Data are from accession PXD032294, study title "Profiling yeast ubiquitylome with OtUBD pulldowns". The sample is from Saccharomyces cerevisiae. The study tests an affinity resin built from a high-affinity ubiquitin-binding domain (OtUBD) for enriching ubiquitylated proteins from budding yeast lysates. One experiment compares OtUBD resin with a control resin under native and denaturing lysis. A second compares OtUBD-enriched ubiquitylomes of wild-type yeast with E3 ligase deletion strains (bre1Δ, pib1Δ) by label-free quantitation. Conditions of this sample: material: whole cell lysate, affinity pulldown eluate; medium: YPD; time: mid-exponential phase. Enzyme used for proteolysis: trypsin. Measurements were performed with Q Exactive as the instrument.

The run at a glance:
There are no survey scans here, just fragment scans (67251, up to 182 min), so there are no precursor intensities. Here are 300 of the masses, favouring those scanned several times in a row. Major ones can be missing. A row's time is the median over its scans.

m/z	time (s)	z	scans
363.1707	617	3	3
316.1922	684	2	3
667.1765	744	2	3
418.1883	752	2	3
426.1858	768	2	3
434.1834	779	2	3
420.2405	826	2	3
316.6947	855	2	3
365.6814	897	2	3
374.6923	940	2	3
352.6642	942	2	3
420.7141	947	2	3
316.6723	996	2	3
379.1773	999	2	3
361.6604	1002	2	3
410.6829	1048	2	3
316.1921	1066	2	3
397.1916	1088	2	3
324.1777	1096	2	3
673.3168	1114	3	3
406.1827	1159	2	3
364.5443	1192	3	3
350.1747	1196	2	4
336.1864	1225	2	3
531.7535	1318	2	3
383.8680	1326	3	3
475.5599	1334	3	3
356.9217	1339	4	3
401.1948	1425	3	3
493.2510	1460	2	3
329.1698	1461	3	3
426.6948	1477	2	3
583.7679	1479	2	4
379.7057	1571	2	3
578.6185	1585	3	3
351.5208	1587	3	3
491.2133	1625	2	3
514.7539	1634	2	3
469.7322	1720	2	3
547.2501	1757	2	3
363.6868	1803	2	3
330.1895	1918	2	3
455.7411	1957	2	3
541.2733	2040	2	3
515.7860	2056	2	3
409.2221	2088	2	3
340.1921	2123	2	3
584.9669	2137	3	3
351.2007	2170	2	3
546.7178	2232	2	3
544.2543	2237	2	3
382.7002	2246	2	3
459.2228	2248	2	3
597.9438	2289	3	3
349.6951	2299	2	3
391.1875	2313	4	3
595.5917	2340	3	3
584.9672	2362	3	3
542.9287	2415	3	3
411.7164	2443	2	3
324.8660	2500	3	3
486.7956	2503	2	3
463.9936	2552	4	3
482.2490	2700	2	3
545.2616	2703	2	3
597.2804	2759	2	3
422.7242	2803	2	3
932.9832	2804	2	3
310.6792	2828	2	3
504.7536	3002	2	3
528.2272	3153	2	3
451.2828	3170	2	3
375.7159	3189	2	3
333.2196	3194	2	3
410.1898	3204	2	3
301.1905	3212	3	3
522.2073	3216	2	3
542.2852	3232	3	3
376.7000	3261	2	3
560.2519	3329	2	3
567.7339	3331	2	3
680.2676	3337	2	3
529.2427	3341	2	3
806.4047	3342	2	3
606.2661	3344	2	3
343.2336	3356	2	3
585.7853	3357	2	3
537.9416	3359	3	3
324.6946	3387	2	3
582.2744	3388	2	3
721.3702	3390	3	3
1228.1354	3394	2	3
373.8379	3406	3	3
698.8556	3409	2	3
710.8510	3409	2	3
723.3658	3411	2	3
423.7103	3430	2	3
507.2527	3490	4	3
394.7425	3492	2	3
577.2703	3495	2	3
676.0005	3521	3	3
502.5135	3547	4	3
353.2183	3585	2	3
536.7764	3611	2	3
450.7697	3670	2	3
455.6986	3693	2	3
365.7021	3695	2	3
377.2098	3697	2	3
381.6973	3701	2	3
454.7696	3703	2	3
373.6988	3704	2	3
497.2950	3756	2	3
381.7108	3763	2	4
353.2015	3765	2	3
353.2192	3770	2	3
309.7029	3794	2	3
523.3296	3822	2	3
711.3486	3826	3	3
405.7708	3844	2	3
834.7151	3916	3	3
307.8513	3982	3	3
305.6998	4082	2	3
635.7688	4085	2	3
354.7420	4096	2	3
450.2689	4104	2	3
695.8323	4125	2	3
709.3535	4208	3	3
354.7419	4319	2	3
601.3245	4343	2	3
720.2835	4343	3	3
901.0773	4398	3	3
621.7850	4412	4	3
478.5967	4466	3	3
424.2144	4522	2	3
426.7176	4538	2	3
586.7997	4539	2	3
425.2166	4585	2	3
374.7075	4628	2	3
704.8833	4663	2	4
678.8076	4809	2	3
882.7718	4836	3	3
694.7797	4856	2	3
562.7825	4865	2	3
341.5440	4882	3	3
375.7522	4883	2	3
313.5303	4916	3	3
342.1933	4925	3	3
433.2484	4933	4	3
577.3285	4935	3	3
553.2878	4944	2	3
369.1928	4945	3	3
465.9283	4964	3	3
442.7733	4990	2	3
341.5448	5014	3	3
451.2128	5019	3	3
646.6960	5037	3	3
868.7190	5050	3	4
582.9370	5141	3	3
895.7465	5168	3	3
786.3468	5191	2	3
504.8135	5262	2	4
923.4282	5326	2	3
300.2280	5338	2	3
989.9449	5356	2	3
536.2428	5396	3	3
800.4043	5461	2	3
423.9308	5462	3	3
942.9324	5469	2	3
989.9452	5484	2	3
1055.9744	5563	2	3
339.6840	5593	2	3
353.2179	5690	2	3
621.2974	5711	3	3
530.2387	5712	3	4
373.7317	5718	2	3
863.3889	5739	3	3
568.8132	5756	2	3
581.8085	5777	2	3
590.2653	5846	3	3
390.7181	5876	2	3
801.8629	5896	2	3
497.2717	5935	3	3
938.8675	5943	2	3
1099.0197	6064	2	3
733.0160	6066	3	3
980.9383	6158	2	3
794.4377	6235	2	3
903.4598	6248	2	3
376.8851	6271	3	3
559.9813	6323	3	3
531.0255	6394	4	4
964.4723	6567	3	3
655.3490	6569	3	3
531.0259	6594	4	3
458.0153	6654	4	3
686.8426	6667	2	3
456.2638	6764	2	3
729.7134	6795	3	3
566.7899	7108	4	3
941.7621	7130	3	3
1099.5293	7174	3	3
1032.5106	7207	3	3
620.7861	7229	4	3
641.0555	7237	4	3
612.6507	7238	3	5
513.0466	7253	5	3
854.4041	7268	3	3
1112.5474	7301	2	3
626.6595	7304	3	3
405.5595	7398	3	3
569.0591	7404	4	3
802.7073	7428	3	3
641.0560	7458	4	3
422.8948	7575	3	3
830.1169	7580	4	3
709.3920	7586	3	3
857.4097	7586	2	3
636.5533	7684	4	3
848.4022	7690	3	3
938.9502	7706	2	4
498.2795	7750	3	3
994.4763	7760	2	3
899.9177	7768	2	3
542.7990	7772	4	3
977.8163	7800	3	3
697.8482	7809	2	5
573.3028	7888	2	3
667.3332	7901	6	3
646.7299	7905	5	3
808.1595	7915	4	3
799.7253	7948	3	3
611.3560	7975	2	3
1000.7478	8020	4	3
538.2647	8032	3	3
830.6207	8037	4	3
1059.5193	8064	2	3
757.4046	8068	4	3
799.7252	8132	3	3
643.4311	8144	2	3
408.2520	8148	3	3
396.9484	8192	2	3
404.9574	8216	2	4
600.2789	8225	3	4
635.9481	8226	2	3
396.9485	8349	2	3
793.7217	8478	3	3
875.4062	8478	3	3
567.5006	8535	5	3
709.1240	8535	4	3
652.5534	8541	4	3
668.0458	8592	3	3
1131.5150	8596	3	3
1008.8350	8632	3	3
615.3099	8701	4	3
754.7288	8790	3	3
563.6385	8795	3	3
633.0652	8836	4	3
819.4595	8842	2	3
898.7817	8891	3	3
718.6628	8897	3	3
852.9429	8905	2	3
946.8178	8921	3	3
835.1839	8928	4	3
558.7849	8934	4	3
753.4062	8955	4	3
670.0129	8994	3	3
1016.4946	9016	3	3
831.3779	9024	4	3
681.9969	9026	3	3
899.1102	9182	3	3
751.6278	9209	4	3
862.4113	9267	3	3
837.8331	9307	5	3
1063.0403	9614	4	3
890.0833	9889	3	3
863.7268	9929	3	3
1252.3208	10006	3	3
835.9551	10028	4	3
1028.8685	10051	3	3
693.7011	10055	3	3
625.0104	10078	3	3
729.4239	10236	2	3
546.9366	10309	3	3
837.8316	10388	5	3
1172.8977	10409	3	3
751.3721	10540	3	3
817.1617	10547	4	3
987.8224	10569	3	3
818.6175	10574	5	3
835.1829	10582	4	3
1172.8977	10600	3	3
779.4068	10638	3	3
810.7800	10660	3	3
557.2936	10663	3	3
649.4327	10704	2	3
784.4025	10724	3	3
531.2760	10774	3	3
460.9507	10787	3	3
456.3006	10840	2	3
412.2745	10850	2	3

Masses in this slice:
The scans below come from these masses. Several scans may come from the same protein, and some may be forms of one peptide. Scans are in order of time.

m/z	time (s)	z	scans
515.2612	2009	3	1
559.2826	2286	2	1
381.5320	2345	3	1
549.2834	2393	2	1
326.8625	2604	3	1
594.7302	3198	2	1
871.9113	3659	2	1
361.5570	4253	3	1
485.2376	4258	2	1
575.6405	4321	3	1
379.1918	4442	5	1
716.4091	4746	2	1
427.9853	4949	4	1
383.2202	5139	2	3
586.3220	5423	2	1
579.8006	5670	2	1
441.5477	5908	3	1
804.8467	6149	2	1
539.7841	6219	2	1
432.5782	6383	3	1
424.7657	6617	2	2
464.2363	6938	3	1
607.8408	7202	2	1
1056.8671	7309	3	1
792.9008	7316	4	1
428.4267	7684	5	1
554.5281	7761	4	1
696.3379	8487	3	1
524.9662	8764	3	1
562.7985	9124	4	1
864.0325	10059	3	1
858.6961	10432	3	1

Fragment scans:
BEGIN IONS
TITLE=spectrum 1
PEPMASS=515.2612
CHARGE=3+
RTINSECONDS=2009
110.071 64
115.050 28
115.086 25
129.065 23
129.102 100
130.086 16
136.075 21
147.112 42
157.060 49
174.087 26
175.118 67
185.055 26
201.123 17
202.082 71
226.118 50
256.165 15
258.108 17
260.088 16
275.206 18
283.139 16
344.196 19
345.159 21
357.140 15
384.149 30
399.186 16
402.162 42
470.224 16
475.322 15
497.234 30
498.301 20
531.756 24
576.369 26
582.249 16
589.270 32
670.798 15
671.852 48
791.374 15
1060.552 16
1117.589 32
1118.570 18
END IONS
Proposed peptides:
1. SNPQGPSDNATSIKK (99%)
Assignments: 147.112: y1, 275.206: y2, 475.322: y4, 576.369: y5, 1060.552: y10, 1117.589: y11, 671.852: y13++, 202.082: b2, 129.102: y1-H2O, 130.086: y1-NH3, 185.055: b2-NH3, 174.087: a2, 283.139: internal PQG, 357.140: internal GPSD, 402.162: internal DNAT, 582.249: internal PQGPSD

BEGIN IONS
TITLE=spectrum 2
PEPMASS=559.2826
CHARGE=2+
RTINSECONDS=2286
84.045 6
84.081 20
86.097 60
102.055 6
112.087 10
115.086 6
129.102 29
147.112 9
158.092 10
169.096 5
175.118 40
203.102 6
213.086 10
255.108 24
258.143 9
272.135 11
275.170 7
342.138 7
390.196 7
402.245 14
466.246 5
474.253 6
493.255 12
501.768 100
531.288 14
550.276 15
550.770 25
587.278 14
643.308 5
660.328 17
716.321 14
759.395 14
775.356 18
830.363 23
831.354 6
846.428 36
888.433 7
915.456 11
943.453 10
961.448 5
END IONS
Proposed peptides:
1. DRSVEENLR (99%)
Assignments: 175.118: y1, 402.245: y3, 531.288: y4, 660.328: y5, 759.395: y6, 846.428: y7, 501.768: y8++, 272.135: b2, 587.278: b5, 716.321: b6, 830.363: b7, 943.453: b8, 158.092: y1-NH3, 643.308: y5-NH3, 493.255: y8-NH3++, 255.108: b2-NH3, 342.138: b3-NH3, 915.456: a8, 550.276: prec-H2O++, 550.770: prec-NH3++, 84.045: immonium E-H2O, 86.097: immonium L/I, 102.055: immonium E, 112.087: immonium R-NH3

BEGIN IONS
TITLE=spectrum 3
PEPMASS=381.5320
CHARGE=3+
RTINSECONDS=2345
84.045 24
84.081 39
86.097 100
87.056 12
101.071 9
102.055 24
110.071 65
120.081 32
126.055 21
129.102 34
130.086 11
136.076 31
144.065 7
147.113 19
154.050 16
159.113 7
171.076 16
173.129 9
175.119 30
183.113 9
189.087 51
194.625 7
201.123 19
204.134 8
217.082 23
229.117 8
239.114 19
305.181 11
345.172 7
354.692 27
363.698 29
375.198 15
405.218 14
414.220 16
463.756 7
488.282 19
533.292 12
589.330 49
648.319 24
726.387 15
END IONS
Proposed peptides:
1. SEVTHTLAER (99%)
Assignments: 175.119: y1, 375.198: y3, 488.282: y4, 589.330: y5, 726.387: y6, 363.698: y6++, 414.220: y7++, 463.756: y8++, 217.082: b2, 354.692: y6-H2O++, 405.218: y7-H2O++, 189.087: a2, 173.129: internal VT-CO, 183.113: internal VT-H2O, 201.123: internal VT, 229.117: internal EV, 239.114: internal TH, 84.045: immonium E-H2O, 86.097: immonium L/I, 102.055: immonium E, 110.071: immonium H

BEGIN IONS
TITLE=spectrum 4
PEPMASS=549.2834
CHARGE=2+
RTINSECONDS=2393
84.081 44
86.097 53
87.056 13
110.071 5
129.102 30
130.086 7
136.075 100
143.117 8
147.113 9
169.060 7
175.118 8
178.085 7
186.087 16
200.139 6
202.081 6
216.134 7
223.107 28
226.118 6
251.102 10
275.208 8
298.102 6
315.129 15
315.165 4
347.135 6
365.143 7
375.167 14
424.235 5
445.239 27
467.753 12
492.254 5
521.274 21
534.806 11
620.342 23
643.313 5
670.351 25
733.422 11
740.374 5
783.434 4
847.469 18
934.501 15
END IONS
Proposed peptides:
1. ANELPQPSNK (99%)
Assignments: 147.113: y1, 445.239: y4, 670.351: y6, 783.434: y7, 186.087: b2, 315.129: b3, 129.102: y1-H2O, 130.086: y1-NH3, 169.060: b2-NH3, 298.102: b3-NH3, 84.081: immonium K-NH3, 86.097: immonium L/I, 87.056: immonium N

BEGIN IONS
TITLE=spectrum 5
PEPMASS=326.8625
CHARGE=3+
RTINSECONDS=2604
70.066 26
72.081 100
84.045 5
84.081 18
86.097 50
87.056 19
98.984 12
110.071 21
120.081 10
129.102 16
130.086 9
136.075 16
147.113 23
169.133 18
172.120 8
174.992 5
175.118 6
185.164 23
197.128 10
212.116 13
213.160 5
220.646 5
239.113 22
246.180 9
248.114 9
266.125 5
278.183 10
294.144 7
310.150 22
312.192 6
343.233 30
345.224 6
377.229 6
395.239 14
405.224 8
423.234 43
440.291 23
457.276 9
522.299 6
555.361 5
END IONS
Proposed peptides:
1. HTAIVNPVK (99%)
Assignments: 147.113: y1, 246.180: y2, 343.233: y3, 172.120: y3++, 457.276: y4, 239.113: b2, 310.150: b3, 423.234: b4, 522.299: b5, 129.102: y1-H2O, 130.086: y1-NH3, 405.224: b4-H2O, 395.239: a4, 169.133: internal PV-CO, 185.164: internal IV-CO, 197.128: internal PV, 213.160: internal IV, 70.066: immonium P, 72.081: immonium V, 84.081: immonium K-NH3, 86.097: immonium L/I, 87.056: immonium N, 110.071: immonium H

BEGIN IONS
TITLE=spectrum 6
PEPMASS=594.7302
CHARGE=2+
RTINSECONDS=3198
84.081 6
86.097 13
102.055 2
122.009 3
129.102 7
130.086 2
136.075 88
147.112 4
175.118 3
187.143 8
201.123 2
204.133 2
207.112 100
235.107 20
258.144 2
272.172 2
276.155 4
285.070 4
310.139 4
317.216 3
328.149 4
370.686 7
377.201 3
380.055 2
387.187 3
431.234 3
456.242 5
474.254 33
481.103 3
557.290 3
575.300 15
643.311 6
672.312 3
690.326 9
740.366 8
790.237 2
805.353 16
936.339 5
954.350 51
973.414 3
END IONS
Proposed peptides:
1. AYC(mmts)DDTPTEK (99%)
Assignments: 147.112: y1, 276.155: y2, 377.201: y3, 474.254: y4, 575.300: y5, 690.326: y6, 805.353: y7, 954.350: y8, 235.107: b2, 129.102: y1-H2O, 130.086: y1-NH3, 258.144: y2-H2O, 456.242: y4-H2O, 557.290: y5-H2O, 672.312: y6-H2O, 936.339: y8-H2O, 207.112: a2, 310.139: internal PTE-H2O, 328.149: internal PTE, 380.055: internal C(mmts)DD, 481.103: internal C(mmts)DDT, 84.081: immonium K-NH3, 102.055: immonium E, 136.075: immonium Y

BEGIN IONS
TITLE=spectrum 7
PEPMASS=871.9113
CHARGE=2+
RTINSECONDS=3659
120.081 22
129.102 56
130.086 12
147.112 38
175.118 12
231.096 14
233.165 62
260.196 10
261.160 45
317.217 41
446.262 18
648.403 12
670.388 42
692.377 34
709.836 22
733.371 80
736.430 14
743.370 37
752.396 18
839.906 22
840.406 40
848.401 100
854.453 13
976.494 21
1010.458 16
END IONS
Proposed peptides:
1. IFTEEM(ox)KN(deam)GTEEGLK (99%)
Assignments: 147.112: y1, 260.196: y2, 317.217: y3, 446.262: y4, 733.371: y7, 848.401: y8, 976.494: y9, 261.160: b2, 1010.458: b8, 129.102: y1-H2O, 130.086: y1-NH3, 233.165: a2, 839.906: prec-CH4SO++, 231.096: internal TE, 120.081: immonium F, 840.406: prec-CH4SO++ M+1

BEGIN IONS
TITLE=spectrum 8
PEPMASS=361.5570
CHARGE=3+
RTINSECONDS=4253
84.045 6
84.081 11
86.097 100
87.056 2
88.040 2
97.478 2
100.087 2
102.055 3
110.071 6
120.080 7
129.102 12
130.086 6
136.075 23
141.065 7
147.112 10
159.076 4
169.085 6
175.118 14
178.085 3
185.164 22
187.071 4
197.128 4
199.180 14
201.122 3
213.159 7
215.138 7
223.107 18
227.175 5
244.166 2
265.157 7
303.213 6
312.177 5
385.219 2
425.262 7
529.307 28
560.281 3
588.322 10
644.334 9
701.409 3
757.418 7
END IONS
Proposed peptides:
1. ILVIDPEKR (99%)
Assignments: 175.118: y1, 303.213: y2, 529.307: y4, 265.157: y4++, 644.334: y5, 757.418: y6, 227.175: b2, 199.180: a2, 185.164: internal LV-CO, 213.159: internal LV, 84.045: immonium E-H2O, 84.081: immonium K-NH3, 86.097: immonium L/I, 88.040: immonium D, 102.055: immonium E

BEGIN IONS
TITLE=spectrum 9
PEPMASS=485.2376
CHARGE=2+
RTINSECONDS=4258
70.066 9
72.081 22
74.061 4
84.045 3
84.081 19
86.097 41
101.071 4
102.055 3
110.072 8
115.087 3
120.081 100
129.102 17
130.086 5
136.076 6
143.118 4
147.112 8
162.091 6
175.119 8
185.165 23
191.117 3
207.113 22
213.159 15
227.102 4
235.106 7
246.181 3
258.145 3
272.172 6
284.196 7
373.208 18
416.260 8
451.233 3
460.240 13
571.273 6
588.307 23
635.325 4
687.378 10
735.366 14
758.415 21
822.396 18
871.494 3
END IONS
Proposed peptides:
1. FSFQSPEK (99%)
Assignments: 147.112: y1, 373.208: y3, 460.240: y4, 735.366: y6, 822.396: y7, 235.106: b2, 129.102: y1-H2O, 130.086: y1-NH3, 258.145: y2-H2O, 571.273: y5-NH3, 207.113: a2, 227.102: internal PE, 70.066: immonium P, 84.045: immonium E-H2O, 84.081: immonium K-NH3, 101.071: immonium Q, 102.055: immonium E, 120.081: immonium F

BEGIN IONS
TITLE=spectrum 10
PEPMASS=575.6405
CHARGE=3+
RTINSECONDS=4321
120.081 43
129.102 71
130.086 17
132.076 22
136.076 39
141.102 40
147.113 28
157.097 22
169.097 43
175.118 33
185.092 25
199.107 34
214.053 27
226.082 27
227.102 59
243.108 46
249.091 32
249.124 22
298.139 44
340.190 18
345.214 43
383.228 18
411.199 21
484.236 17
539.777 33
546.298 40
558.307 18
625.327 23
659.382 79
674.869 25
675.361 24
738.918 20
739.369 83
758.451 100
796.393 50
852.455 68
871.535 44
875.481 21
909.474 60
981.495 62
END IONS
Proposed peptides:
1. TM(ox)KPDQHLVINISGR (99%)
Assignments: 175.118: y1, 546.298: y5, 659.382: y6, 758.451: y7, 871.535: y8, 674.869: y12++, 738.918: y13++, 249.091: b2, 484.236: b8++, 185.092: b2-CH4SO

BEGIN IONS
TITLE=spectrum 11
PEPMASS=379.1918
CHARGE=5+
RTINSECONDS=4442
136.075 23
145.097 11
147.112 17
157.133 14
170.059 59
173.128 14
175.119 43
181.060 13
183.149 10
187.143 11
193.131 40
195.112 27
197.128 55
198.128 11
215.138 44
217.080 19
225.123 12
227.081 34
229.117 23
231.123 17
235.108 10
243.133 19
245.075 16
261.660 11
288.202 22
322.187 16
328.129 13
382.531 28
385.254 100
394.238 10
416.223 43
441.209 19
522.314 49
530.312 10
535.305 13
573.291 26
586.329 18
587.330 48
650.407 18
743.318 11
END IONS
Proposed peptides:
1. EILDEFDENHKHPIR (99%)
Assignments: 175.119: y1, 288.202: y2, 385.254: y3, 193.131: y3++, 522.314: y4, 261.660: y4++, 650.407: y5, 394.238: y6++, 573.291: y9++, 382.531: y9+++, 243.133: b2, 225.123: b2-H2O, 215.138: a2, 217.080: internal DE-CO, 229.117: internal LD, 245.075: internal DE

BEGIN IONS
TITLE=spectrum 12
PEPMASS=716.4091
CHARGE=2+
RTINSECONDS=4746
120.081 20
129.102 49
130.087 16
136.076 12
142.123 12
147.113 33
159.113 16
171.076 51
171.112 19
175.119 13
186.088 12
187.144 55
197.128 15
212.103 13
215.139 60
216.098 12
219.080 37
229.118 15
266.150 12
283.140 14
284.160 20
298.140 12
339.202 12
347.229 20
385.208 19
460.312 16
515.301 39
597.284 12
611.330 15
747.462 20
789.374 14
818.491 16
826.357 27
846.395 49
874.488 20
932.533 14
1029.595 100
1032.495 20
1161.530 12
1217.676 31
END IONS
Proposed peptides:
1. ITSTPNASTVITVK (99%)
Assignments: 147.113: y1, 347.229: y3, 460.312: y4, 747.462: y7, 818.491: y8, 932.533: y9, 1029.595: y10, 515.301: y10++, 1217.676: y12, 215.139: b2, 129.102: y1-H2O, 130.087: y1-NH3, 197.128: b2-H2O, 284.160: b3-H2O, 385.208: b4-H2O, 597.284: b6-NH3, 187.144: a2, 186.088: internal NA, 212.103: internal PN, 283.140: internal PNA

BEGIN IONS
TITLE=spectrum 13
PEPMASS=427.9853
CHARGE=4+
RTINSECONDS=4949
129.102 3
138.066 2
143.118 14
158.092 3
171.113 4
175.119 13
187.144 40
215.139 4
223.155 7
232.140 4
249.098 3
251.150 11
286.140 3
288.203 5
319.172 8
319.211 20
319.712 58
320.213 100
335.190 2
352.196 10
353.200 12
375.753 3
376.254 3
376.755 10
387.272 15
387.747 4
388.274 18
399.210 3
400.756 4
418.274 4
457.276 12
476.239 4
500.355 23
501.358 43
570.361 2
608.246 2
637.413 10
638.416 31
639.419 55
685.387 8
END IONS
Proposed peptides:
1. TMKPDQHLVINISGR (90%)
Assignments: 175.119: y1, 232.140: y2, 319.172: y3, 476.239: b8++, 158.092: y1-NH3

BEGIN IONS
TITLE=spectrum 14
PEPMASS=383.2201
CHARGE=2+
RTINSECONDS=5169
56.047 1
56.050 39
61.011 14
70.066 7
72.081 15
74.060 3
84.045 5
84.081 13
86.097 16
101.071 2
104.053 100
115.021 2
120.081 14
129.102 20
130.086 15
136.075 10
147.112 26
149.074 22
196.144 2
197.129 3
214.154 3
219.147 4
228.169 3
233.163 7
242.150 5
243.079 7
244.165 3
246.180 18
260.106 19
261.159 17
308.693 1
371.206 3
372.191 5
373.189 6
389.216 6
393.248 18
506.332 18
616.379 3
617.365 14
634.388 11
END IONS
Proposed peptides: unknown

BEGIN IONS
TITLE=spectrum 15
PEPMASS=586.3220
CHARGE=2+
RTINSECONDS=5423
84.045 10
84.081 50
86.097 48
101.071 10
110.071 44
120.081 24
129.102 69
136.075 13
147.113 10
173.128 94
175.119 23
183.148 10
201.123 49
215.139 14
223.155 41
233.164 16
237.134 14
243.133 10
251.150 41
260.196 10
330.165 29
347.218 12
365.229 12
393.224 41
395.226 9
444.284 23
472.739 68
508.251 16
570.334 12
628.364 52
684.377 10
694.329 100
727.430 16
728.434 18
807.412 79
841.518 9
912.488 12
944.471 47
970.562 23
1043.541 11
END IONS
Proposed peptides:
1. KVHIWDFAR (99%)
Assignments: 175.119: y1, 393.224: y3, 508.251: y4, 694.329: y5, 807.412: y6, 944.471: y7, 472.739: y7++, 1043.541: y8, 365.229: b3, 347.218: b3-H2O, 223.155: internal HI-CO, 237.134: internal VH, 251.150: internal HI, 84.081: immonium K-NH3, 86.097: immonium L/I, 110.071: immonium H, 120.081: immonium F
Likely also present: TVEIVPSPISK (2+), giving 147.113: y1, 201.123: b2, 330.165: b3, 444.284: y4, 628.364: y6, 727.430: y7

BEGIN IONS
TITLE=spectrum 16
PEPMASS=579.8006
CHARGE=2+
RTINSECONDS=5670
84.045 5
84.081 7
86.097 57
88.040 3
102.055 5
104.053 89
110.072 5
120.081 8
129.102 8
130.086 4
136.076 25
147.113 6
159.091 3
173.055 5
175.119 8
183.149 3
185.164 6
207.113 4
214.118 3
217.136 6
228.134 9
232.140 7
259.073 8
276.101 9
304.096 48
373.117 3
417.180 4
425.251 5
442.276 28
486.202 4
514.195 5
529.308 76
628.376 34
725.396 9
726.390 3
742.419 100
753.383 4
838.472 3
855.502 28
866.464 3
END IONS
Proposed peptides: no reliable match

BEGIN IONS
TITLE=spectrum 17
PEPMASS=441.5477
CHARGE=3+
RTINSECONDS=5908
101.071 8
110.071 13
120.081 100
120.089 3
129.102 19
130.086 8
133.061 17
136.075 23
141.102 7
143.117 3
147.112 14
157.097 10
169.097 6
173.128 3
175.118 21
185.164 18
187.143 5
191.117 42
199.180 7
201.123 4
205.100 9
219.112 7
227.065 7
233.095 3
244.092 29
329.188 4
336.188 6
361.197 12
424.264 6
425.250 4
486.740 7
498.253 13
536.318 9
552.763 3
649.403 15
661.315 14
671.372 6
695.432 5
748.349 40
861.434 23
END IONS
Proposed peptides:
1. AFDQLSYHWR (99%)
Assignments: 175.118: y1, 361.197: y2, 498.253: y3, 661.315: y4, 748.349: y5, 861.434: y6, 552.763: y8++, 219.112: b2, 486.740: y7-NH3++, 191.117: a2, 173.128: internal LS-CO, 201.123: internal LS, 244.092: internal DQ, 101.071: immonium Q, 110.071: immonium H, 120.081: immonium F, 136.075: immonium Y

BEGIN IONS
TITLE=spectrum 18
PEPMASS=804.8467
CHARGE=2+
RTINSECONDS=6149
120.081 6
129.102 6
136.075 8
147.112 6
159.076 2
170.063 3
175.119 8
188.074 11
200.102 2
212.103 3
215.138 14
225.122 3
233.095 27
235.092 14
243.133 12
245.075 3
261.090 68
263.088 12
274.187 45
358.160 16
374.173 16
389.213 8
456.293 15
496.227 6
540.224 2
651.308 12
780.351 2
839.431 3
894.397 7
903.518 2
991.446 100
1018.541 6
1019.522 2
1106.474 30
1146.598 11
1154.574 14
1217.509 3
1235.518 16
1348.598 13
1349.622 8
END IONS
Proposed peptides:
1. MELEDPNEFDDVR (99%)
Assignments: 175.119: y1, 274.187: y2, 389.213: y3, 651.308: y5, 780.351: y6, 894.397: y7, 991.446: y8, 496.227: y8++, 1106.474: y9, 1235.518: y10, 1348.598: y11, 261.090: b2, 374.173: b3, 1217.509: y10-H2O, 233.095: a2, 212.103: internal PN, 215.138: internal EL-CO, 225.122: internal EL-H2O, 243.133: internal EL, 245.075: internal ED, 358.160: internal LED, 120.081: immonium F

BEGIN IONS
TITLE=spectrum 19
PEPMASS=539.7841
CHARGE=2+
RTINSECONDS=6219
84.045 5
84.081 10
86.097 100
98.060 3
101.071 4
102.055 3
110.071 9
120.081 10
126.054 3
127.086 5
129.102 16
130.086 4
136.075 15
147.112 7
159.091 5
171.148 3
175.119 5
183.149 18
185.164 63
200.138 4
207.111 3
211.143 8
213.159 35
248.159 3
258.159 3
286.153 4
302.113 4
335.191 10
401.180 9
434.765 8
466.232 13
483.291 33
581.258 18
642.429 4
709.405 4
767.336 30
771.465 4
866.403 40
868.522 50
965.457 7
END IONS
Proposed peptides:
1. IVVWDMSTK (99%)
Assignments: 147.112: y1, 248.159: y2, 335.191: y3, 466.232: y4, 581.258: y5, 767.336: y6, 866.403: y7, 213.159: b2, 129.102: y1-H2O, 130.086: y1-NH3, 185.164: a2, 258.159: internal VW-CO, 286.153: internal VW, 302.113: internal WD, 401.180: internal VWD, 84.081: immonium K-NH3, 86.097: immonium L/I, 159.091: immonium W

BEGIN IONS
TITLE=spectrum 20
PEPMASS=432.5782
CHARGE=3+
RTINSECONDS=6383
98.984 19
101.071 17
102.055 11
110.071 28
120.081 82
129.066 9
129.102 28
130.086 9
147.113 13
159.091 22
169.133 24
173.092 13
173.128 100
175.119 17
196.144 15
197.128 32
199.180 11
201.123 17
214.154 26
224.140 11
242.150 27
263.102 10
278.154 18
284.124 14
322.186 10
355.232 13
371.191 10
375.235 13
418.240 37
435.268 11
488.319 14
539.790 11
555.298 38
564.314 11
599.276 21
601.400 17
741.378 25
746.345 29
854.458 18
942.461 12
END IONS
Proposed peptides:
1. SLQILWHGVSR (99%)
Assignments: 175.119: y1, 418.240: y4, 555.298: y5, 278.154: y5++, 741.378: y6, 371.191: y6++, 854.458: y7, 201.123: b2, 539.790: y9-NH3++, 173.128: a2, 101.071: immonium Q, 110.071: immonium H, 159.091: immonium W
Likely also present: IQLPVFGEEHK (3+), giving 147.113: y1, 242.150: b2, 355.232: b3, 599.276: y5, 746.345: y6, 942.461: y8

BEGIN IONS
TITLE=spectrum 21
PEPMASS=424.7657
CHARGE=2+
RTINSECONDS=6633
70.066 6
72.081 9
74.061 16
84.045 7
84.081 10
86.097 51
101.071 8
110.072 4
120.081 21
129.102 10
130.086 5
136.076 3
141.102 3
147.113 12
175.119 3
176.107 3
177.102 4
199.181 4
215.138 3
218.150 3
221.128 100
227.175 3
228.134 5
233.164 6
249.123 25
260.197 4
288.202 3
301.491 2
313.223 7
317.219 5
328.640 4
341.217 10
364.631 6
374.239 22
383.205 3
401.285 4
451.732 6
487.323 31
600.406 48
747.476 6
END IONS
Proposed peptides:
1. TFILGGLK (99%)
Assignments: 147.113: y1, 260.197: y2, 317.219: y3, 374.239: y4, 487.323: y5, 600.406: y6, 747.476: y7, 249.123: b2, 129.102: y1-H2O, 130.086: y1-NH3, 74.061: a1, 221.128: a2, 199.181: internal IL-CO, 227.175: internal IL, 228.134: internal LGG, 341.217: internal ILGG, 84.081: immonium K-NH3, 86.097: immonium L/I, 120.081: immonium F

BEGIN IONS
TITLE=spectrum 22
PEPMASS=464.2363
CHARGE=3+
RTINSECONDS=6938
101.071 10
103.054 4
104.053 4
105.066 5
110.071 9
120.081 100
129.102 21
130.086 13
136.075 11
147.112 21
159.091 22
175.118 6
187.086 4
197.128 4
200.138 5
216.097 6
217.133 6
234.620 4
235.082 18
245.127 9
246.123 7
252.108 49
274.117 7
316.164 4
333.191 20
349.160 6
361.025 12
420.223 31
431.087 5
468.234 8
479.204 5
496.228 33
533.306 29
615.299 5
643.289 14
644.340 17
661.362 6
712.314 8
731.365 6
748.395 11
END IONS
Proposed peptides:
1. NHPFFSQLSWK (99%)
Assignments: 147.112: y1, 333.191: y2, 420.223: y3, 533.306: y4, 661.362: y5, 748.395: y6, 252.108: b2, 349.160: b3, 496.228: b4, 129.102: y1-H2O, 130.086: y1-NH3, 316.164: y2-NH3, 644.340: y5-NH3, 731.365: y6-NH3, 235.082: b2-NH3, 479.204: b4-NH3, 712.314: b6-H2O, 468.234: a4, 216.097: internal SQ, 217.133: internal PF-CO, 245.127: internal PF, 246.123: internal SW-CO, 274.117: internal SW, 101.071: immonium Q, 110.071: immonium H, 120.081: immonium F, 159.091: immonium W

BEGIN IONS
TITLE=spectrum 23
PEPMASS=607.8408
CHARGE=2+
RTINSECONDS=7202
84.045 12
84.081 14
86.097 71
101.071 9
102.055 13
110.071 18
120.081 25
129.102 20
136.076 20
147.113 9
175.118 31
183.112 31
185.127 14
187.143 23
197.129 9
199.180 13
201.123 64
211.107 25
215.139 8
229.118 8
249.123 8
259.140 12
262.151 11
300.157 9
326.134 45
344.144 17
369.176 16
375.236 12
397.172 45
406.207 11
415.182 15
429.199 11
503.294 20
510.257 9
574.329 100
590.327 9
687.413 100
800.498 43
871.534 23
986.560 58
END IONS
Proposed peptides:
1. EVDALIAQLSR (99%)
Assignments: 175.118: y1, 262.151: y2, 375.236: y3, 503.294: y4, 574.329: y5, 687.413: y6, 800.498: y7, 871.534: y8, 986.560: y9, 229.118: b2, 344.144: b3, 415.182: b4, 211.107: b2-H2O, 326.134: b3-H2O, 397.172: b4-H2O, 510.257: b5-H2O, 102.055: a1, 201.123: a2, 185.127: internal AL, 300.157: internal DAL, 84.045: immonium E-H2O, 86.097: immonium L/I, 101.071: immonium Q

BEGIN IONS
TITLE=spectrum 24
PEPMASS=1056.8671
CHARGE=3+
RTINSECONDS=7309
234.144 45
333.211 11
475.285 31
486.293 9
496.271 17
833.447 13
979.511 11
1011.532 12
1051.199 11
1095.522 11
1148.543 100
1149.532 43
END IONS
Proposed peptides:
1. ELGTLLSHQGSITALQFSHPASSSEDAAVSK (60%)
2. anything else (40%)
Assignments: 234.144: y2, 333.211: y3, 475.285: y5, 1148.543: y12, 1095.522: y22++, 979.511: b9, 496.271: b5-H2O, 833.447: b8-H2O, 1051.199: prec-NH3+++

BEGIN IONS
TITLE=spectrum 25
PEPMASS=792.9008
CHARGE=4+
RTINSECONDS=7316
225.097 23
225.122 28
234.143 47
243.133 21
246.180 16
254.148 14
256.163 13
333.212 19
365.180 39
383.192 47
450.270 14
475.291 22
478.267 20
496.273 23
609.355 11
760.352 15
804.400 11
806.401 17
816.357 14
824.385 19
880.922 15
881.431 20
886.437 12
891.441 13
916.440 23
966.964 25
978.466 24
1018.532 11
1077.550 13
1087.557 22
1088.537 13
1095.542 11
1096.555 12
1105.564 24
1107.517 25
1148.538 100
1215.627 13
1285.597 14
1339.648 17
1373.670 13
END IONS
Proposed peptides:
1. ELGTLLSHQGSITALQFSHPASSSEDAAVSK (90%)
Assignments: 234.143: y2, 333.212: y3, 1148.538: y12, 1285.597: y13, 760.352: y15++, 824.385: y16++, 880.922: y17++, 916.440: y18++, 966.964: y19++, 1095.542: y22++, 243.133: b2, 225.122: b2-H2O, 383.192: b4-H2O, 496.273: b5-H2O, 609.355: b6-H2O, 1018.532: b10-H2O, 1105.564: b11-H2O, 225.097: internal SH

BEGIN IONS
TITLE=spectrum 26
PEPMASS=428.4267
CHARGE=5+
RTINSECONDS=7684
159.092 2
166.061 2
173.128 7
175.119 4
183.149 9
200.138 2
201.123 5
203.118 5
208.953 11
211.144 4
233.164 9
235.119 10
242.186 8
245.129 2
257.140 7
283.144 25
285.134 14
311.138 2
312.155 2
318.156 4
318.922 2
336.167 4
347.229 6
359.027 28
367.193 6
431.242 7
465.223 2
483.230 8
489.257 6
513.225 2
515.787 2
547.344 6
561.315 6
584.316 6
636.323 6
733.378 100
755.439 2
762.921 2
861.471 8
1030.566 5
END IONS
Proposed peptides:
1. TPHFMPIFHFQAHSLSIK (90%)
Assignments: 347.229: y3, 547.344: y5, 755.439: y7, 1030.566: y9, 515.787: y9++, 584.316: y10++, 762.921: y13++, 336.167: b3, 483.230: b4, 242.186: y2-H2O, 318.156: b3-H2O, 465.223: b4-H2O
Likely also present: YFLKPFWQR (3+), giving 175.119: y1, 311.138: b2, 489.257: y3, 636.323: y4, 733.378: y5, 861.471: y6

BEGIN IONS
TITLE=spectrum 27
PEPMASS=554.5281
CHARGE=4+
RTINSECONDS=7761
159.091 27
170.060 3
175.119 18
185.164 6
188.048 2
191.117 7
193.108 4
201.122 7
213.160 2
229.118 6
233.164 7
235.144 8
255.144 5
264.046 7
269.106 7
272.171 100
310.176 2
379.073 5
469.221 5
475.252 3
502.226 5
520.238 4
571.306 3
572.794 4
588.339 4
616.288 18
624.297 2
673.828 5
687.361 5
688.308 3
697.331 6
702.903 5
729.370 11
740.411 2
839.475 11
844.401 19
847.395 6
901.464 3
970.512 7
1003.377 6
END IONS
Proposed peptides:
1. KLQWMVDKDLVGNWDDPR (90%)
Assignments: 175.119: y1, 272.171: y2, 502.226: y4, 688.308: y5, 687.361: b5, 901.464: b7, 572.794: b9++, 255.144: y2-NH3, 185.164: internal LV-CO, 201.122: internal DL-CO, 213.160: internal LV, 229.118: internal DL, 159.091: immonium W

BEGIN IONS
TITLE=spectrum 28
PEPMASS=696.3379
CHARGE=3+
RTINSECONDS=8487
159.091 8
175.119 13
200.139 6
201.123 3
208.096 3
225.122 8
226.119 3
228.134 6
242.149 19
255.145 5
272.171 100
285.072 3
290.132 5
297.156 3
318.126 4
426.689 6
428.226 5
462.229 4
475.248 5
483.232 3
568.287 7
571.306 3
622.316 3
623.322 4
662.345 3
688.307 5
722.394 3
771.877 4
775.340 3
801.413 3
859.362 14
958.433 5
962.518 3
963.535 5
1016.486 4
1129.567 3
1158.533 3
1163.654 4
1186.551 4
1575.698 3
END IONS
Relative to scan 27, the neutral mass is about 128.09 Da lighter. Recurring here: scan 27's y1, y2 and y5.
Proposed peptides:
1. LQWMVDKDLVGNWDDPR (99%)
Assignments: 175.119: y1, 272.171: y2, 688.307: y5, 859.362: y7, 958.433: y8, 1186.551: y10, 242.149: b2, 428.226: b3, 1016.486: b8, 1129.567: b9, 255.145: y2-NH3, 225.122: b2-NH3, 290.132: internal WM-CO, 318.126: internal WM, 159.091: immonium W

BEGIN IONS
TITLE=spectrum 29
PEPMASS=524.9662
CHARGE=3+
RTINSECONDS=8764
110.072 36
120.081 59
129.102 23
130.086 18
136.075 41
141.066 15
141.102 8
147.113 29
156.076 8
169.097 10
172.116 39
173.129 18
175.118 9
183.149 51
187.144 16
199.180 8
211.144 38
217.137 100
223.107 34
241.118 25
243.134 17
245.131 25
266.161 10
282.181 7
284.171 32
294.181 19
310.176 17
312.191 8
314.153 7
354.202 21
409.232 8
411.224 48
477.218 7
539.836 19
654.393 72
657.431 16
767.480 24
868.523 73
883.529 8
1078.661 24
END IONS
Proposed peptides:
1. MLSYPITIGSLLHK (99%)
Assignments: 147.113: y1, 284.171: y2, 654.393: y6, 767.480: y7, 868.523: y8, 1078.661: y10, 539.836: y10++, 245.131: b2, 129.102: y1-H2O, 130.086: y1-NH3, 266.161: y2-H2O, 314.153: b3-H2O, 477.218: b4-H2O, 217.137: a2, 183.149: internal PI-CO, 211.144: internal PI, 294.181: internal PIT-H2O, 312.191: internal PIT, 110.072: immonium H, 136.075: immonium Y

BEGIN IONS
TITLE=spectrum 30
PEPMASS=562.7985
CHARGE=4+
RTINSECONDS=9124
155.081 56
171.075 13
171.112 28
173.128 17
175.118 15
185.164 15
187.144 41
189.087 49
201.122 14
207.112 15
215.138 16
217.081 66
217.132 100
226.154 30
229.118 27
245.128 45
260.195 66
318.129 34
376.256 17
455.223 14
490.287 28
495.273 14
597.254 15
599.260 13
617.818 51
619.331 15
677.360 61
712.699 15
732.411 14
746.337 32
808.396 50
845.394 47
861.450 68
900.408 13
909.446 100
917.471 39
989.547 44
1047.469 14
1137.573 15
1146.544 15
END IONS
Proposed peptides:
1. LGPFPKDEEFVKEIETELK (90%)
Assignments: 260.195: y2, 490.287: y4, 619.331: y5, 732.411: y6, 861.450: y7, 989.547: y8, 495.273: y8++, 917.471: y15++, 171.112: b2, 746.337: internal PKDEEF

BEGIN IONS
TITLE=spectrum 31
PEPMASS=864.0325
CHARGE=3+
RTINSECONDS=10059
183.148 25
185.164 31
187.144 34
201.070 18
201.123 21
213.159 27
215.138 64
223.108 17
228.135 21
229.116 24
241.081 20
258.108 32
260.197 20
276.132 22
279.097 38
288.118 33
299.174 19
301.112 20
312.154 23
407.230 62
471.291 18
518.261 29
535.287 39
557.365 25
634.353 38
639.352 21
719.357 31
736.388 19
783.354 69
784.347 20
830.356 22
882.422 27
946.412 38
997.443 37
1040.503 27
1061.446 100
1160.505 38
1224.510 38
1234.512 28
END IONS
Proposed peptides:
1. ITYSSDYFQEMYDYC(mmts)VQM(ox)IK via the M+1 peak (99%)
Assignments: 260.197: y2, 407.230: y3, 535.287: y4, 634.353: y5, 783.354: y6, 946.412: y7, 1061.446: y8, 1224.510: y9, 215.138: b2, 830.356: b7, 1234.512: b10, 471.291: y4-CH4SO, 518.261: y4-NH3, 719.357: y6-CH4SO, 882.422: y7-CH4SO, 997.443: y8-CH4SO, 1160.505: y9-CH4SO, 187.144: a2, 228.135: internal VQ, 258.108: internal QE, 276.132: internal FQ, 279.097: internal DY

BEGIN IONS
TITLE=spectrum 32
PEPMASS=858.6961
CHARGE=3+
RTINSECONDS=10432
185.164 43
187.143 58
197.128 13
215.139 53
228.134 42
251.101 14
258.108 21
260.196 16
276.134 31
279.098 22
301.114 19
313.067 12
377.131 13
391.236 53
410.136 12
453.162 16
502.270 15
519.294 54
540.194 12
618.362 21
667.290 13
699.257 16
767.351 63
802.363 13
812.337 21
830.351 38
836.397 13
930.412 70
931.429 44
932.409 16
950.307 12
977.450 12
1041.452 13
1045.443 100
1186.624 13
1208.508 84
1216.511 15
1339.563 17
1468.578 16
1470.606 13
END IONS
Proposed peptides:
1. ITYSSDYFQEMYDYC(mmts)VQMIK via the M+1 peak (99%)
Assignments: 260.196: y2, 391.236: y3, 519.294: y4, 618.362: y5, 767.351: y6, 930.412: y7, 1045.443: y8, 1208.508: y9, 1339.563: y10, 1468.578: y11, 215.139: b2, 667.290: b6, 830.351: b7, 502.270: y4-NH3, 197.128: b2-H2O, 812.337: b7-H2O, 1216.511: b10-H2O, 187.143: a2, 802.363: a7, 228.134: internal VQ, 251.101: internal YS, 258.108: internal QE, 276.134: internal FQ, 279.098: internal DY, 313.067: internal YC(mmts), 377.131: internal C(mmts)VQ, 410.136: internal MYD, 453.162: internal YSSD, 540.194: internal YC(mmts)VQ

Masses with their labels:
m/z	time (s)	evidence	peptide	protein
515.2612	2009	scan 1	SNPQGPSDNATSIKK	UBX4
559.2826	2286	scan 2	DRSVEENLR	GUS1
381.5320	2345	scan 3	SEVTHTLAER	YPK1
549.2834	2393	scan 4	ANELPQPSNK	HMG2
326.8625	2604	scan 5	HTAIVNPVK	GUS1
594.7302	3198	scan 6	AYC(mmts)DDTPTEK	GUS1
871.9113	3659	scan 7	IFTEEM(ox)KN(deam)GTEEGLK	GUS1
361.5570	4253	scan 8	ILVIDPEKR	HSL1
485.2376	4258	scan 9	FSFQSPEK	YPK1 (or a close relative)
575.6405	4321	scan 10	TM(ox)KPDQHLVINISGR	TRP5
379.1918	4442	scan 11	EILDEFDENHKHPIR	TRP5
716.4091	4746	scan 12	ITSTPNASTVITVK	HSL1
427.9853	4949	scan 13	TMKPDQHLVINISGR	TRP5
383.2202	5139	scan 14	not assigned	-
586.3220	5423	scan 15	KVHIWDFAR	GUS1
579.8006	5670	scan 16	not assigned	-
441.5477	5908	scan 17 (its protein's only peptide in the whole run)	AFDQLSYHWR	FAR1 (rests on one peptide)
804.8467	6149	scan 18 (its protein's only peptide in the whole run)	MELEDPNEFDDVR	BSD2 (rests on one peptide)
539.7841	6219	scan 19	IVVWDMSTK	MAK11
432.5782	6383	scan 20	SLQILWHGVSR	HSL1
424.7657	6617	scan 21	TFILGGLK	GUS1
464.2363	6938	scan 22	NHPFFSQLSWK	YPK1
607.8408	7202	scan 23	EVDALIAQLSR	YPK1
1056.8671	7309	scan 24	ELGTLLSHQGSITALQFSHPASSSEDAAVSK (uncertain)	MAK11, if the peptide is right
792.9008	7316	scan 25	ELGTLLSHQGSITALQFSHPASSSEDAAVSK	MAK11
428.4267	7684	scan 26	TPHFMPIFHFQAHSLSIK	MAK11
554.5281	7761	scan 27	KLQWMVDKDLVGNWDDPR	GUS1
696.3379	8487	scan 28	LQWMVDKDLVGNWDDPR	GUS1
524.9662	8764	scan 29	MLSYPITIGSLLHK	MSS51
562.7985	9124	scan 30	LGPFPKDEEFVKEIETELK	TAF5
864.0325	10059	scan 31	ITYSSDYFQEMYDYC(mmts)VQM(ox)IK via the M+1 peak	GUS1
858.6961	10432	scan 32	ITYSSDYFQEMYDYC(mmts)VQMIK via the M+1 peak	GUS1

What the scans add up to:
- Scans 2, 5, 6, 7, 15, 21, 27, 28, 31 and 32: 9 peptides of Glutamate--tRNA ligase, cytoplasmic (GUS1, P46655). These scans cover residues 109-116, 270-289, 293-302, 317-340, 422-430, 442-459 and 512-520 of its 708 residues.
- Scans 3, 9, 22 and 23: 4 peptides of Serine/threonine-protein kinase YPK1 (YPK1, P12688). These scans cover residues 161-171, 387-396, 412-419 and 598-608 of its 680 residues. 1 of the peptides could also come from a close relative.
- Scans 8, 12 and 20: 3 peptides of Probable serine/threonine-protein kinase HSL1 (HSL1, P34244). These scans cover residues 349-357, 424-434 and 1474-1487 of its 1518 residues.
- Scans 10, 11 and 13: 2 peptides of Tryptophan synthase (TRP5, P00931). These scans cover residues 291-305 and 662-676 of its 707 residues.
- Scans 19, 25 and 26: 3 peptides of Protein MAK11 (MAK11, P20484). These scans cover residues 39-56, 84-114 and 326-334 of its 414 residues. Scan 24 may belong here too.